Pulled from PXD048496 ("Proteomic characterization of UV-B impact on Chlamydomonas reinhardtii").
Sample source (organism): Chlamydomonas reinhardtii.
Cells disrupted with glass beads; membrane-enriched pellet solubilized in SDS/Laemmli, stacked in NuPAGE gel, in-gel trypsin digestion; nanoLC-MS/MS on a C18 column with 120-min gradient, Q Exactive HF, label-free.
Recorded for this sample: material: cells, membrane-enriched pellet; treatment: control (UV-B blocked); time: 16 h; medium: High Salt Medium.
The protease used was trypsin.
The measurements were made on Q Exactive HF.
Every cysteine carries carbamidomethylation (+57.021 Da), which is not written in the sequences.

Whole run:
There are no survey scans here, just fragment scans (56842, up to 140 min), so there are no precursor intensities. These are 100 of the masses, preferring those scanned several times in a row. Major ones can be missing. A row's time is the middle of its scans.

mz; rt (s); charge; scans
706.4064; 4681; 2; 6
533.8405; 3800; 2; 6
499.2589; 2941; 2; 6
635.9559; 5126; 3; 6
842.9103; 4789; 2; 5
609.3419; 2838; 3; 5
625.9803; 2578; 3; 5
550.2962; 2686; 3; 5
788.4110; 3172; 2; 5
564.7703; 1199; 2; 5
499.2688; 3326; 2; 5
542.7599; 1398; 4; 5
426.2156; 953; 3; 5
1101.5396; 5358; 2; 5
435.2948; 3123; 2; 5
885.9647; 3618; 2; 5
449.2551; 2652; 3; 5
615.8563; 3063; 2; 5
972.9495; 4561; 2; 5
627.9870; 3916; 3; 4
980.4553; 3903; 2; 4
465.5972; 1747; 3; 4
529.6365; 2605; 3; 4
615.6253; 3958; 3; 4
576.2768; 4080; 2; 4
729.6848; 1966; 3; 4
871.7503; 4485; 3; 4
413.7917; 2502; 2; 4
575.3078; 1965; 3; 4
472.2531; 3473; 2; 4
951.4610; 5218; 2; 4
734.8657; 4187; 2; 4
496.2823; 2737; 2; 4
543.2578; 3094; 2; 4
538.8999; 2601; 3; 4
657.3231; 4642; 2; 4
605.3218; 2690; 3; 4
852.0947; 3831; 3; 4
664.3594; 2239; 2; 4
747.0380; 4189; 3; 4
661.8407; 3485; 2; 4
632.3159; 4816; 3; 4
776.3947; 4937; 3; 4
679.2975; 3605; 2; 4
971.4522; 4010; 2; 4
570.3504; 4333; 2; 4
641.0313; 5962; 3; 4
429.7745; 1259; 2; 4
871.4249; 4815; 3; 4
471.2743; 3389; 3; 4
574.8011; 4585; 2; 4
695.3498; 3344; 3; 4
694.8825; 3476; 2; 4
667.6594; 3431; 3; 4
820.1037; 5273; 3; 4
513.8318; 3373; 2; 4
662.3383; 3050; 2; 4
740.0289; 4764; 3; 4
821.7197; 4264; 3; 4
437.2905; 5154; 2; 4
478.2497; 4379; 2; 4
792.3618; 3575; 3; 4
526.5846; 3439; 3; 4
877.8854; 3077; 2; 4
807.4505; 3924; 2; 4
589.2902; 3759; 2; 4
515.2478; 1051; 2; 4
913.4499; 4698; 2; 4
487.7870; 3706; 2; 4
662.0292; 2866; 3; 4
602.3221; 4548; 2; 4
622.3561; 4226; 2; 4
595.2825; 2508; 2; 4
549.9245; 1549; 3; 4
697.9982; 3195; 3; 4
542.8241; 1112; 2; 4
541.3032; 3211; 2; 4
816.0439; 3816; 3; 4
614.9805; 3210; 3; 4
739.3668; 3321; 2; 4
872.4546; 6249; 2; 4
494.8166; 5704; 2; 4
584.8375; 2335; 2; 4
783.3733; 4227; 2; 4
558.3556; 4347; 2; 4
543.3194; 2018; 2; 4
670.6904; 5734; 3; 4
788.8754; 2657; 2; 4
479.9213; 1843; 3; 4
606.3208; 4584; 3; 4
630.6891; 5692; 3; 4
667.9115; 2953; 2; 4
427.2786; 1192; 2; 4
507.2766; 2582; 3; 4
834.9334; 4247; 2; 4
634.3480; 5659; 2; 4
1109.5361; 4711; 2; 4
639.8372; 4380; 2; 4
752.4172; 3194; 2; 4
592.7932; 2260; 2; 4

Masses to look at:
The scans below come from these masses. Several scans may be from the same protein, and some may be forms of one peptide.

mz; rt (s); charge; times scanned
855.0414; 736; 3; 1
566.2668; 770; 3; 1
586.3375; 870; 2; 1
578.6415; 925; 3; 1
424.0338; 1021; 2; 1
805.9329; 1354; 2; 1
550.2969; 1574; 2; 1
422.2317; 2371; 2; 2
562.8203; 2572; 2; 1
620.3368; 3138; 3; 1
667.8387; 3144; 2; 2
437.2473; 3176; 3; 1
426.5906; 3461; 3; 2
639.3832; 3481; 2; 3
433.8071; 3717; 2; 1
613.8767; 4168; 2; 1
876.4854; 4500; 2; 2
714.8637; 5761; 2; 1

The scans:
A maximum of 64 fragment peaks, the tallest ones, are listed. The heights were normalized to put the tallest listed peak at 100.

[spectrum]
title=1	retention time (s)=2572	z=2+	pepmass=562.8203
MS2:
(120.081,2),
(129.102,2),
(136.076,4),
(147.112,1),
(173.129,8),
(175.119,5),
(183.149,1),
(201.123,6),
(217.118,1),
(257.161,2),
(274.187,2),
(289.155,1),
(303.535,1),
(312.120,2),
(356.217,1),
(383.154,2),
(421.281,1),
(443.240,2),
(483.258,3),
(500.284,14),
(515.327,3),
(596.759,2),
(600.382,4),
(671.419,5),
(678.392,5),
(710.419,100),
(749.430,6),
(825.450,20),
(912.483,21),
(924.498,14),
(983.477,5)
Interpreted peaks: a(2) 173.13, y(1) 175.12, b(2) 201.12, y(2)-17 257.16, y(2) 274.19, y(4)-17 483.26, y(4) 500.28, y(6) 710.42, y(7) 825.45
Candidate: SLVDPLPEVR
Probability: 99%
Source protein: TOG domain-containing protein (CHLRE_01g015600v5, A0A2K3E5R0)

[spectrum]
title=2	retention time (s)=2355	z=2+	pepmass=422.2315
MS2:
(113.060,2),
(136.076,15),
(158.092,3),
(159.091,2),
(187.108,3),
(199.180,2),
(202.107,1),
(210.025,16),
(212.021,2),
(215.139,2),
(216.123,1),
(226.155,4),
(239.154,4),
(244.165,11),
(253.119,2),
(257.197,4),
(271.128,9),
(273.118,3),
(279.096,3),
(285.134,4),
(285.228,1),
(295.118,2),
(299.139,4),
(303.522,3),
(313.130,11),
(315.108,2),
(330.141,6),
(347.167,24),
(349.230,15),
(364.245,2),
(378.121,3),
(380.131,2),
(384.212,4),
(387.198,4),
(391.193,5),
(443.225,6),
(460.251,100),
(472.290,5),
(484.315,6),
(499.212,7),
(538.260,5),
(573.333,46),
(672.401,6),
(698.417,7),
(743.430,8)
Interpreted peaks: y(2)-17 187.11, b(2)-18 253.12, b(2) 271.13, y(6) 573.33, y(7) 672.40
Candidate: (ac)-EVQGALGK
Probability: 80%
Source protein: Uncharacterized protein (CHLRE_06g289300v5, A0A2K3DQ70), if the peptide is right

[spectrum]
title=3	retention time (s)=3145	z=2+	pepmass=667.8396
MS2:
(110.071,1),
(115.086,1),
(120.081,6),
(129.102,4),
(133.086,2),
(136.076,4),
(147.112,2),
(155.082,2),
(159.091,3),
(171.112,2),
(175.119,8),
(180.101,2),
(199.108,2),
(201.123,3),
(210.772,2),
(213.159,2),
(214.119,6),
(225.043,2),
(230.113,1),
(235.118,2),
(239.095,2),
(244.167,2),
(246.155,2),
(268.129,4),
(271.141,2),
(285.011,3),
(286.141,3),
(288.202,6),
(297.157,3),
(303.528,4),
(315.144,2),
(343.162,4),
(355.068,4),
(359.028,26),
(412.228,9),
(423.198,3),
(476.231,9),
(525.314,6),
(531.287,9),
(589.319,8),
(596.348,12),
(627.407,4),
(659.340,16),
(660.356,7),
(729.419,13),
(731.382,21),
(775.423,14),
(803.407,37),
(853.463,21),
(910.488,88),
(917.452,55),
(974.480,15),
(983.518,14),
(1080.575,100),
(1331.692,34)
Interpreted peaks: a(2) 115.09, immonium F 120.08, immonium W 159.09, y(1) 175.12, b(3) 214.12, int. GWA 315.14, y(4)-64 412.23, y(4) 476.23, y(5)-64 525.31, y(5) 589.32, y(6) 660.36, y(7) 731.38, y(9)-64 910.49, y(8) 917.45, y(9) 974.48
Candidate: AAAFGWAAIGPM(ox)R
Probability: 99%
Source protein: Channelopsin 1 (CHLRE_14g611300v5, A0A2K3CXC9)

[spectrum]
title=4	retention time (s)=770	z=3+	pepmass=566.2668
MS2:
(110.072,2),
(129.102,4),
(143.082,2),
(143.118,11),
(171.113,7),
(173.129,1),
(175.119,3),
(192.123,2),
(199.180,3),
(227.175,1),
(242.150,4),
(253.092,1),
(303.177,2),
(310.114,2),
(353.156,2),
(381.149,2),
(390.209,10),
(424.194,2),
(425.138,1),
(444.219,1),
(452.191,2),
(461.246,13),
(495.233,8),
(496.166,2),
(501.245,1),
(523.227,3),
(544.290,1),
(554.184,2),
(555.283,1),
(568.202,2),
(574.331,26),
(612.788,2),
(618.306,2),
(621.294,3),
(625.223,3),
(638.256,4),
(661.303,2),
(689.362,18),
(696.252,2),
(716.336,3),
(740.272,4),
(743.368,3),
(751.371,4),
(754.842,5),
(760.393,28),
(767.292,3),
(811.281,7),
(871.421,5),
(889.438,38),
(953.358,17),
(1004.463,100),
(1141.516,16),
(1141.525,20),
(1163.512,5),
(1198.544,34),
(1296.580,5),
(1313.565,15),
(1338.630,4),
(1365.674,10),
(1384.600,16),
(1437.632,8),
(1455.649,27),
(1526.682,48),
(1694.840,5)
Interpreted peaks: immonium H 110.07, int. AA 143.08, a(2) 143.12, b(2) 171.11, y(1) 175.12, b(3) 242.15, int. HD 253.09, y(3) 303.18, int. DGH 310.11, int. ADGH 381.15, y(4) 390.21, int. DGHD 425.14, y(5)-17 444.22, y(5) 461.25, y(6) 574.33, y(7) 689.36, y(8)-17 743.37, y(16)-18^2 754.84, y(8) 760.39, y(9)-18 871.42, y(9) 889.44, y(10) 1004.46, y(11) 1141.53, y(12) 1198.54, y(13) 1313.57, y(14) 1384.60, y(15)-18 1437.63, y(15) 1455.65, y(16) 1526.68
Candidate: AVAAADGHDEADLASAGR
Probability: 99%
Source protein: TOG domain-containing protein (CHLRE_01g015600v5, A0A2K3E5R0)

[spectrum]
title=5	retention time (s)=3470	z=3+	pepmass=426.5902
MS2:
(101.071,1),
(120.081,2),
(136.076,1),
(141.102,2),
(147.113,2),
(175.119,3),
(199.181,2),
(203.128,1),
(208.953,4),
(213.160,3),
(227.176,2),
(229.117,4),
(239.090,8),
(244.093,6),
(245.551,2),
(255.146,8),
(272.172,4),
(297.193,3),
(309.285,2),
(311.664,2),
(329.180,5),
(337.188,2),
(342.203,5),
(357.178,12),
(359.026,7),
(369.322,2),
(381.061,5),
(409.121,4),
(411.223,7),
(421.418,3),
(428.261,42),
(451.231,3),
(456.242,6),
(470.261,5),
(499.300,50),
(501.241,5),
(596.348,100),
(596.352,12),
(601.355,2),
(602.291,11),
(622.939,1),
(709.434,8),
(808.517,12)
Interpreted peaks: a(2) 101.07, y(1) 175.12, int. LI-28 199.18, int. IV 213.16, int. LI 227.18, int. DL 229.12, b(3) 244.09, y(2)-17 255.15, y(2) 272.17, a(4) 329.18, int. DLI 342.20, b(4) 357.18, y(4) 428.26, b(5) 470.26, y(5) 499.30, y(6) 596.35, y(7) 709.43
Candidate: GADLIVIPAGVPR
Probability: 99%
Source protein: malate dehydrogenase (MDH2, P93106)

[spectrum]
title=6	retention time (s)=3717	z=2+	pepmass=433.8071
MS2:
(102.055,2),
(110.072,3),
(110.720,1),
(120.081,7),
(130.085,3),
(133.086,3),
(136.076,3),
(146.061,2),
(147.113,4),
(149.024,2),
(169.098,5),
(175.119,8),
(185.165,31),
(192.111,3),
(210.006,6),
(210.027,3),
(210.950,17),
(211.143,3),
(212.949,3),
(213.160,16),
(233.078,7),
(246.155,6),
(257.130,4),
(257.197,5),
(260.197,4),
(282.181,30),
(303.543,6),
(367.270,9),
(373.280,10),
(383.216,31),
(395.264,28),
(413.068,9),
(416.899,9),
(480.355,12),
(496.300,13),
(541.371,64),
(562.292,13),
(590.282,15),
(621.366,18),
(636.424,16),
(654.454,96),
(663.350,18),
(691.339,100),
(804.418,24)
Interpreted peaks: y(1)-17 130.09, y(1) 147.11, a(2) 185.17, b(2) 213.16, y(2) 260.20, int. LPA 282.18, y(3) 373.28, int. LPAL 395.26, y(5) 541.37, y(6) 654.45
Candidate: LVLPALLK
Probability: 98%
Source protein: TOG domain-containing protein (CHLRE_01g015600v5, A0A2K3E5R0)

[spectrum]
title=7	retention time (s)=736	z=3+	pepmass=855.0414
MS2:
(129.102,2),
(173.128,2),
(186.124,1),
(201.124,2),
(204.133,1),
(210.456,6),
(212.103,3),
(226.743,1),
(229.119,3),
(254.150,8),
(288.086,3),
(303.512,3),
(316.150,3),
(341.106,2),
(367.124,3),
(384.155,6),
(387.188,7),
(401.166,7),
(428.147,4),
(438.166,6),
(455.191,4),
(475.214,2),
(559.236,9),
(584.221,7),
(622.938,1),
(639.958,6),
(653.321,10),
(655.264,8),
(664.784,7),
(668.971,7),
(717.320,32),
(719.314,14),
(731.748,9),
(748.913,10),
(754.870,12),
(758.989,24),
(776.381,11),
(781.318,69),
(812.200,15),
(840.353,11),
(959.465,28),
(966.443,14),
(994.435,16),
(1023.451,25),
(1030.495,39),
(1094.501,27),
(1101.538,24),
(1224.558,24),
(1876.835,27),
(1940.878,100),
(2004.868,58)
Interpreted peaks: y(1)-18 129.10, y(2)-18 186.12, y(2) 204.13, b(3)-18 254.15, int. SLD 316.15, b(4) 387.19, int. LDGD 401.17, int. PNGDA 455.19, y(9)-17^2 475.21, b(6) 559.24, y(7)-64 717.32, y(7) 781.32, y(10)-64 959.47, y(9) 966.44, y(21)-17^2 994.44, y(10) 1023.45, y(11)-64 1030.50, y(11) 1094.50, y(12)-64 1101.54, y(21)-64 1940.88, y(21) 2004.87
Candidate: ASLDGDPNGDAEANAAAGGKPGM(ox)EM(ox)GK
Probability: 90%
Source protein: Channelopsin 1 (CHLRE_14g611300v5, A0A2K3CXC9)

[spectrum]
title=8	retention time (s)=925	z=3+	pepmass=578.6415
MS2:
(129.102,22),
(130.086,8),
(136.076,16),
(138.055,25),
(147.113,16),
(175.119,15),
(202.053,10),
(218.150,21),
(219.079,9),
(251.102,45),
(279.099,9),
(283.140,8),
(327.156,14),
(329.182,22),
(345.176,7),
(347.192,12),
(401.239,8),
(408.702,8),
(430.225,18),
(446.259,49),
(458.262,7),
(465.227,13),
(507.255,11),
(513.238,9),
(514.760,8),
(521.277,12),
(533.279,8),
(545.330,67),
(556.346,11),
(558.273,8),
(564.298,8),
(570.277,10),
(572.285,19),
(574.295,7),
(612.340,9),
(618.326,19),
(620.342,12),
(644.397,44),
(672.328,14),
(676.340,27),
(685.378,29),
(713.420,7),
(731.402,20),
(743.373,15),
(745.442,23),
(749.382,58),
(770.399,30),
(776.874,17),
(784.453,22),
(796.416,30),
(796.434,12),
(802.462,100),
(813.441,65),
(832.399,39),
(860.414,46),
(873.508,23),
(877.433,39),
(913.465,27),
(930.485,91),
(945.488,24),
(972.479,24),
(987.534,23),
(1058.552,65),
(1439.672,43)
Interpreted peaks: y(1)-18 129.10, y(1)-17 130.09, y(1) 147.11, y(2) 218.15, b(2) 219.08, y(3)-18 329.18, int. TDK 345.18, y(3) 347.19, y(4) 446.26, int. TDKI 458.26, y(11)-17^2 521.28, y(5) 545.33, y(6) 644.40, b(6) 676.34, y(7) 745.44, y(8)-18 784.45, y(8) 802.46, y(9) 873.51, y(10) 987.53
Candidate: AM(ox)TDKIANAGTVVVEAK
Probability: 99%
Source protein: malate dehydrogenase (MDH2, P93106)

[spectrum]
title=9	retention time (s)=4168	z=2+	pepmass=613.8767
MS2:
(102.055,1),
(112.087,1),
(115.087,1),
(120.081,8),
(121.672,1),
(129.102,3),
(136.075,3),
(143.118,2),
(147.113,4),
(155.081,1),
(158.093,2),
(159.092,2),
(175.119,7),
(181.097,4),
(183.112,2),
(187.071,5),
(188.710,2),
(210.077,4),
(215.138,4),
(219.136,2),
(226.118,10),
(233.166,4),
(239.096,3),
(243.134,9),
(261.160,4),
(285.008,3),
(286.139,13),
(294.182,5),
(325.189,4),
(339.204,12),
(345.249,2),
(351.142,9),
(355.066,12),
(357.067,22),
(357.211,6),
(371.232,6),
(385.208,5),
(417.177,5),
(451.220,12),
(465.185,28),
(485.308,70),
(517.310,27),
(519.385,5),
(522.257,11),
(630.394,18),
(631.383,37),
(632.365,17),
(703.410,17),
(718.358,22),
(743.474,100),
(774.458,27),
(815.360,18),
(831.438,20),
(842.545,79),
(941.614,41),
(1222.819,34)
Interpreted peaks: a(1) 102.06, immonium R-17 112.09, y(1)-17 158.09, y(1) 175.12, b(2) 187.07, b(3) 286.14, a(4) 357.21, b(4) 385.21, y(5) 517.31, y(6) 630.39, y(7) 743.47, y(8) 842.55, y(9) 941.61
Candidate: EGVVVLLGTIAR
Probability: 98%
Source protein: TOG domain-containing protein (CHLRE_01g015600v5, A0A2K3E5R0)

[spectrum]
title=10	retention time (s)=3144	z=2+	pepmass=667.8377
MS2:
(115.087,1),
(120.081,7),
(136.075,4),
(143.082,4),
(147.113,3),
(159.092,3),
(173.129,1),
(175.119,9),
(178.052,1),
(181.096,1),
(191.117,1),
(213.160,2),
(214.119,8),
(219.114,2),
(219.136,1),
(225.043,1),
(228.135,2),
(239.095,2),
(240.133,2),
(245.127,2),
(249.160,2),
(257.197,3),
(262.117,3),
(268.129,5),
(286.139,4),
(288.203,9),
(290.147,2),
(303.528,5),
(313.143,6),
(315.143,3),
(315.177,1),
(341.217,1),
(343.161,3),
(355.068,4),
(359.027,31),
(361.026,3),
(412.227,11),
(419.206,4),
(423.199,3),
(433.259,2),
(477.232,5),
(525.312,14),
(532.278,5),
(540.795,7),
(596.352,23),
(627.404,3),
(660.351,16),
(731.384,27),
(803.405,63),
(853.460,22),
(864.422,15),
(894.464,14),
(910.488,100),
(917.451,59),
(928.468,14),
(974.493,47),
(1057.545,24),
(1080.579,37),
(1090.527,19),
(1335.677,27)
Same precursor as scan 3 and at about the same time. Shared peaks include scan 3's b(3), y(1), y(6), y(7), y(8) and y(9).
Interpreted peaks: a(2) 115.09, immonium F 120.08, b(2) 143.08, immonium W 159.09, y(1) 175.12, b(3) 214.12, int. GWA 315.14, y(3) 419.21, y(5)-64 525.31, y(6)-64 596.35, y(6) 660.35, y(7) 731.38, y(9)-64 910.49, y(8) 917.45, y(9) 974.49
Candidate: AAAFGWAAIGPM(ox)R
Probability: 99%
Source protein: Channelopsin 1 (CHLRE_14g611300v5, A0A2K3CXC9)

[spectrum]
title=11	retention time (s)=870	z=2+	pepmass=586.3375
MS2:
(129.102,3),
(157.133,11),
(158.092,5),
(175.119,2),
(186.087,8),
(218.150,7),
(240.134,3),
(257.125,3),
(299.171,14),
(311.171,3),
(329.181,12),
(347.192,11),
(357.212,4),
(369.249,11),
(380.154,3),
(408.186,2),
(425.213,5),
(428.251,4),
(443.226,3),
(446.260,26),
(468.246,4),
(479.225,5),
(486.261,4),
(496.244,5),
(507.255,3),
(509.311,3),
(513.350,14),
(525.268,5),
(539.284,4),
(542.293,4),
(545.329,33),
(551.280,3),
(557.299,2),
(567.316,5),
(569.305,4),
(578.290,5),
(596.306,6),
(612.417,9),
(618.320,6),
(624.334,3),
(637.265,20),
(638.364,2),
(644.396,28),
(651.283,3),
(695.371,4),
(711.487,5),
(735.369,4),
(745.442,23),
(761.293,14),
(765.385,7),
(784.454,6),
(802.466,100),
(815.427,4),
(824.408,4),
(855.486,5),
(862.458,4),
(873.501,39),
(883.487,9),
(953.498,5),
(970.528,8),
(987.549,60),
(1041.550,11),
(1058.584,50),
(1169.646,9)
Against scan 8, the neutral mass is about 562.24 Da lighter. Shared peaks include scan 8's y(3), y(4), y(5), y(6), y(7), y(8), y(9) and y(10).
Interpreted peaks: y(1)-18 129.10, a(2) 157.13, int. AN-28 158.09, int. AN 186.09, y(2) 218.15, int. ANA 257.13, b(3) 299.17, y(3)-18 329.18, y(3) 347.19, int. GTVV 357.21, y(4)-18 428.25, y(4) 446.26, y(5) 545.33, y(6) 644.40, y(7) 745.44, y(8)-18 784.45, y(8) 802.47, y(9)-18 855.49, y(9) 873.50, y(10)-17 970.53, y(10) 987.55, y(11)-17 1041.55, y(11) 1058.58
Candidate: IANAGTVVVEAK
Probability: 99%
Source protein: malate dehydrogenase (MDH2, P93106)

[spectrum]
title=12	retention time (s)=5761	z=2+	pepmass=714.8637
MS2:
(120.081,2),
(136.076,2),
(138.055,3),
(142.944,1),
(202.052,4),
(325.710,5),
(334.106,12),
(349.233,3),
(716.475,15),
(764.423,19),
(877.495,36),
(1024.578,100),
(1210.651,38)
Interpreted peaks: immonium F 120.08, b(3) 334.11, y(6) 764.42, y(8) 1024.58, y(10) 1210.65
Candidate: AM(ox)DAFLLESIFR
Probability: 90%
Source protein: Rubisco LSMT substrate-binding domain-containing protein (CHLRE_16g661350v5, A0A2K3CTJ0)

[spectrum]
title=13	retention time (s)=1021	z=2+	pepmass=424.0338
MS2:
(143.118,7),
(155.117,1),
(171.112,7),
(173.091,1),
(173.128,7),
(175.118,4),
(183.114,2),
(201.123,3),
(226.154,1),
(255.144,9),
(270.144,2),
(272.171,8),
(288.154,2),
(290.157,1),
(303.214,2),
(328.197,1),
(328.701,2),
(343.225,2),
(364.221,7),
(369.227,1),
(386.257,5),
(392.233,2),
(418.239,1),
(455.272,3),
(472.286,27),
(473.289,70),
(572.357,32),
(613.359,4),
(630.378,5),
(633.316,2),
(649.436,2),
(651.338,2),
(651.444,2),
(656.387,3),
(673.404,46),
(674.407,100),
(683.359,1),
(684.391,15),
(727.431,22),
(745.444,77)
Interpreted peaks: none
Candidate: none found

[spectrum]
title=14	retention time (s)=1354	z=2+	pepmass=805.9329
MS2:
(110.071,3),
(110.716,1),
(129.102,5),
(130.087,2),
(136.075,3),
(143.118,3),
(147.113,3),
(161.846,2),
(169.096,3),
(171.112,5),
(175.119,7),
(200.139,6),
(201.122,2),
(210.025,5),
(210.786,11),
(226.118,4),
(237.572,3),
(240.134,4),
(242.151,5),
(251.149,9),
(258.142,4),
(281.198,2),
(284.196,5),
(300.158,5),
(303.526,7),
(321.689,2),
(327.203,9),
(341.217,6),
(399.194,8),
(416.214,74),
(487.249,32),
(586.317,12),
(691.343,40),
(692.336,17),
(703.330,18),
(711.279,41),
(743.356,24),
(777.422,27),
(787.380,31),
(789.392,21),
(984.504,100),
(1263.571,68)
Interpreted peaks: y(1)-18 129.10, y(1)-17 130.09, a(2) 143.12, y(1) 147.11, b(2) 171.11, int. APG 226.12, int. AAV 242.15, b(3) 284.20, y(4) 416.21, y(5) 487.25, y(6) 586.32, y(12) 984.50
Candidate: AVLAAEAAGGAAAVAPGDK at M+1
Probability: 90%
Source protein: TOG domain-containing protein (CHLRE_01g015600v5, A0A2K3E5R0)

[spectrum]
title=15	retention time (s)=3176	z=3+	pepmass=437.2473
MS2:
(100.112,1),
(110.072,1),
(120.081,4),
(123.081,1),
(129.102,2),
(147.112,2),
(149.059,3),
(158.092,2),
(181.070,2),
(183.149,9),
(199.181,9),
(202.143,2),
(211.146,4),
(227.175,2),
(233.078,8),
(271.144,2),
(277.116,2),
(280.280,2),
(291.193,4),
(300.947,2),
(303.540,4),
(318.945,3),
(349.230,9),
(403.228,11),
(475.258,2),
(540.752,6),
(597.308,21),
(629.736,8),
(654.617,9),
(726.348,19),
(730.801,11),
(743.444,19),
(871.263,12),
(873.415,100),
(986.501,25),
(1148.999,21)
Interpreted peaks: immonium H 110.07, immonium F 120.08, y(1)-17 158.09, a(2) 199.18, b(2) 227.18, int. FE 277.12, y(3) 403.23, y(5) 597.31, y(6) 726.35, y(7) 873.42, y(8) 986.50
Candidate: LLPLFEGHLDR
Probability: 99%
Source protein: TOG domain-containing protein (CHLRE_01g015600v5, A0A2K3E5R0)

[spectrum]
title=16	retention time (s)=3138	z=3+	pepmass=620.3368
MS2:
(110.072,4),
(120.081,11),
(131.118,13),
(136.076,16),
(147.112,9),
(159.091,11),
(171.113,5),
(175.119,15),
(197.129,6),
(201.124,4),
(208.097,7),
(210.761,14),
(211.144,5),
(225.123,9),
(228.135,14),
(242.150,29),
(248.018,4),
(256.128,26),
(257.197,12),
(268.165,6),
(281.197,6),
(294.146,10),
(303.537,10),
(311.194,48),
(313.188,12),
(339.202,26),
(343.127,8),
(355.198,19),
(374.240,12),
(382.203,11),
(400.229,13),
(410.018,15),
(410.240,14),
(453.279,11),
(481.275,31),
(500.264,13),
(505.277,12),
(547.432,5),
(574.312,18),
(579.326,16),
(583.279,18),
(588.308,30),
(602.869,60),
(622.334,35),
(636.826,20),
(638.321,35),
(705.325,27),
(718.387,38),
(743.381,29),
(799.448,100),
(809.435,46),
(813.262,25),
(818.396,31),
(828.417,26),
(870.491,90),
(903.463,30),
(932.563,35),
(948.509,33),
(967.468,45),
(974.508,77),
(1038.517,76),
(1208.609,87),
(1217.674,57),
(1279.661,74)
Interpreted peaks: y(1) 147.11, b(2)-17 225.12, b(2) 242.15, y(2) 294.15, int. AAVA 313.19, b(3) 339.20, b(4) 410.24, a(5) 453.28, b(5) 481.28, y(5) 638.32, y(16)^2 809.44, y(8) 967.47, y(9)-64 974.51, y(9) 1038.52, y(11) 1208.61, y(12) 1279.66
Candidate: LQPAAVAAVADTLKDTM(ox)K
Probability: 99%
Source protein: TOG domain-containing protein (CHLRE_01g015600v5, A0A2K3E5R0)

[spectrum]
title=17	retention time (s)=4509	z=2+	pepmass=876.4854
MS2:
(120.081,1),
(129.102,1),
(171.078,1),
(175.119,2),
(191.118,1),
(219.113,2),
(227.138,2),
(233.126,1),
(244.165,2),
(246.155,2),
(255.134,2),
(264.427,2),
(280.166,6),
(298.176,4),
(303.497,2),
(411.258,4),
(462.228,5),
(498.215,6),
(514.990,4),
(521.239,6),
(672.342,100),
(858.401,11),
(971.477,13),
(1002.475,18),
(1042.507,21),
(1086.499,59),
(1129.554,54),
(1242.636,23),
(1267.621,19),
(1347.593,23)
Interpreted peaks: y(1) 175.12, int. PSL-18 280.17, int. PSL 298.18, int. PSLL 411.26, y(6) 672.34, y(8) 858.40, y(9) 971.48, y(10) 1042.51, y(11) 1129.55, y(12) 1242.64
Candidate: LVPSLLSAIADPNNATR
Probability: 90%
Source protein: TOG domain-containing protein (CHLRE_01g015600v5, A0A2K3E5R0)

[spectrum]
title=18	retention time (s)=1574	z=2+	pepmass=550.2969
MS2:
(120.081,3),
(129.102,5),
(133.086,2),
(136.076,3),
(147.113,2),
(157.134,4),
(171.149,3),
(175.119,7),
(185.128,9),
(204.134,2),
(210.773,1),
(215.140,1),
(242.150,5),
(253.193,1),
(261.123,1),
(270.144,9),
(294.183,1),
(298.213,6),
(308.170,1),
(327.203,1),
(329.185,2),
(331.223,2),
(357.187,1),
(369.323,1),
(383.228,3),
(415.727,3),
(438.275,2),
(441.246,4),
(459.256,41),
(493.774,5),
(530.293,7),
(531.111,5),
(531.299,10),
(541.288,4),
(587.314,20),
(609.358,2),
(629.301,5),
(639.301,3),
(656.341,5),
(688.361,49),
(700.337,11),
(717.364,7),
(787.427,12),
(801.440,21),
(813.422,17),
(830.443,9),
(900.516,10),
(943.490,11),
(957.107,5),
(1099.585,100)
Interpreted peaks: y(1) 175.12, a(3) 242.15, b(3) 270.14, y(2) 331.22, int. AER 357.19, b(4) 383.23, y(7)^2 415.73, y(9)^2 493.77, y(4) 531.30, p-18^2 541.29, y(5)-17 629.30, y(6)-17 700.34, y(6) 717.36, y(7)-17 813.42, y(7) 830.44, p 1099.59
Candidate: (ac)-AGVLADAERR
Probability: 99%
Source protein: TOG domain-containing protein (CHLRE_01g015600v5, A0A2K3E5R0)

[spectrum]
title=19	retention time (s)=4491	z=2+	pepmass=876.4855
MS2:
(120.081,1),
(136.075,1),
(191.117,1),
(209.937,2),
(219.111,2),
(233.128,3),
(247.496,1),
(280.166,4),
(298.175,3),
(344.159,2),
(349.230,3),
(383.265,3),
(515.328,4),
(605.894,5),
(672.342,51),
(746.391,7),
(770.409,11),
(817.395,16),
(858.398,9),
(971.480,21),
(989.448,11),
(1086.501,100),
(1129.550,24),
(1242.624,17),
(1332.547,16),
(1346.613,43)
Same precursor as scan 17 and at about the same time. Recurring here: scan 17's y(6), y(8), y(9), y(11) and y(12).
Interpreted peaks: int. PSL 298.18, y(6) 672.34, y(15)^2 770.41, y(8) 858.40, y(9) 971.48, y(11) 1129.55, y(12) 1242.62
Candidate: LVPSLLSAIADPNNATR
Probability: 90%
Source protein: TOG domain-containing protein (CHLRE_01g015600v5, A0A2K3E5R0)

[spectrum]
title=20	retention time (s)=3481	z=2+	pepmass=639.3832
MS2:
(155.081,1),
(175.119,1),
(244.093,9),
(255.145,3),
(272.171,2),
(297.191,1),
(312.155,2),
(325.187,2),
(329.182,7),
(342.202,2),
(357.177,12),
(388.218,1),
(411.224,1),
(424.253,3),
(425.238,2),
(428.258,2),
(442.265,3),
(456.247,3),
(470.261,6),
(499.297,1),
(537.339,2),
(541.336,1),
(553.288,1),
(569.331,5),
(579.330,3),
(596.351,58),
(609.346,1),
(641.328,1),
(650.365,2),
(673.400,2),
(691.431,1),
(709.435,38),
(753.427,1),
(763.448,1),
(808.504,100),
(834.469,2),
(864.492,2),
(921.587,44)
Same neutral mass as scan 5, in a different charge state and at about the same time. The peaks in common include scan 5's b(4), b(5), y(1), y(2), y(4), y(5), y(6) and y(7).
Interpreted peaks: y(1) 175.12, b(3) 244.09, y(2)-17 255.15, y(2) 272.17, int. PAGV 325.19, a(4) 329.18, int. DLI 342.20, b(4) 357.18, y(4) 428.26, a(5) 442.27, b(5) 470.26, y(5) 499.30, a(6) 541.34, b(6) 569.33, y(6)-17 579.33, y(6) 596.35, y(7) 709.44, y(8) 808.50, y(9) 921.59
Candidate: GADLIVIPAGVPR
Probability: 99%
Source protein: malate dehydrogenase (MDH2, P93106)

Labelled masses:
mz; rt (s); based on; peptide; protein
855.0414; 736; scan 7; ASLDGDPNGDAEANAAAGGKPGM(ox)EM(ox)GK; Channelopsin 1 (A0A2K3CXC9)
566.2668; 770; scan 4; AVAAADGHDEADLASAGR; TOG domain-containing protein (A0A2K3E5R0)
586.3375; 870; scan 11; IANAGTVVVEAK; MDH2
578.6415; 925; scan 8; AM(ox)TDKIANAGTVVVEAK; MDH2
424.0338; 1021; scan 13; unknown; -
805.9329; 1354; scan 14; AVLAAEAAGGAAAVAPGDK at M+1; TOG domain-containing protein (A0A2K3E5R0)
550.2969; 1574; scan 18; (ac)-AGVLADAERR; TOG domain-containing protein (A0A2K3E5R0)
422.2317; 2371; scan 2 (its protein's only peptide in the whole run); (ac)-EVQGALGK (uncertain); Uncharacterized protein (A0A2K3DQ70), if the peptide is right (rests on one peptide)
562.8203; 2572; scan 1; SLVDPLPEVR; TOG domain-containing protein (A0A2K3E5R0)
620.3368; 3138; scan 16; LQPAAVAAVADTLKDTM(ox)K; TOG domain-containing protein (A0A2K3E5R0)
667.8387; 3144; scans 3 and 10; AAAFGWAAIGPM(ox)R; Channelopsin 1 (A0A2K3CXC9)
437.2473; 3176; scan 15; LLPLFEGHLDR; TOG domain-containing protein (A0A2K3E5R0)
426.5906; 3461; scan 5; GADLIVIPAGVPR; MDH2
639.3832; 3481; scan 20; GADLIVIPAGVPR; MDH2
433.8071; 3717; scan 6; LVLPALLK; TOG domain-containing protein (A0A2K3E5R0)
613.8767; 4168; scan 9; EGVVVLLGTIAR; TOG domain-containing protein (A0A2K3E5R0)
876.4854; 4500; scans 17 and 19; LVPSLLSAIADPNNATR; TOG domain-containing protein (A0A2K3E5R0)
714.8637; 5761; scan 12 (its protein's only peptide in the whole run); AM(ox)DAFLLESIFR; Rubisco LSMT substrate-binding domain-containing protein (A0A2K3CTJ0) (rests on one peptide)

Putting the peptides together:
- Scans 1, 4, 6, 9, 14, 15, 16, 17, 18 and 19: 9 peptides of TOG domain-containing protein (CHLRE_01g015600v5, A0A2K3E5R0). These scans cover residues 2-11, 499-517, 1286-1296, 1314-1325, 1497-1504, 1577-1593, 1666-1675, 2131-2148 and 2446-2463 of its 2709 residues.
- Scans 3, 7 and 10: 2 peptides of Channelopsin 1 (CHLRE_14g611300v5, A0A2K3CXC9). These scans cover residues 383-409 and 508-520 of its 719 residues.
- Scans 5, 8, 11 and 20: 3 peptides of malate dehydrogenase (MDH2, P93106). These scans cover residues 104-116 and 237-253 of its 355 residues.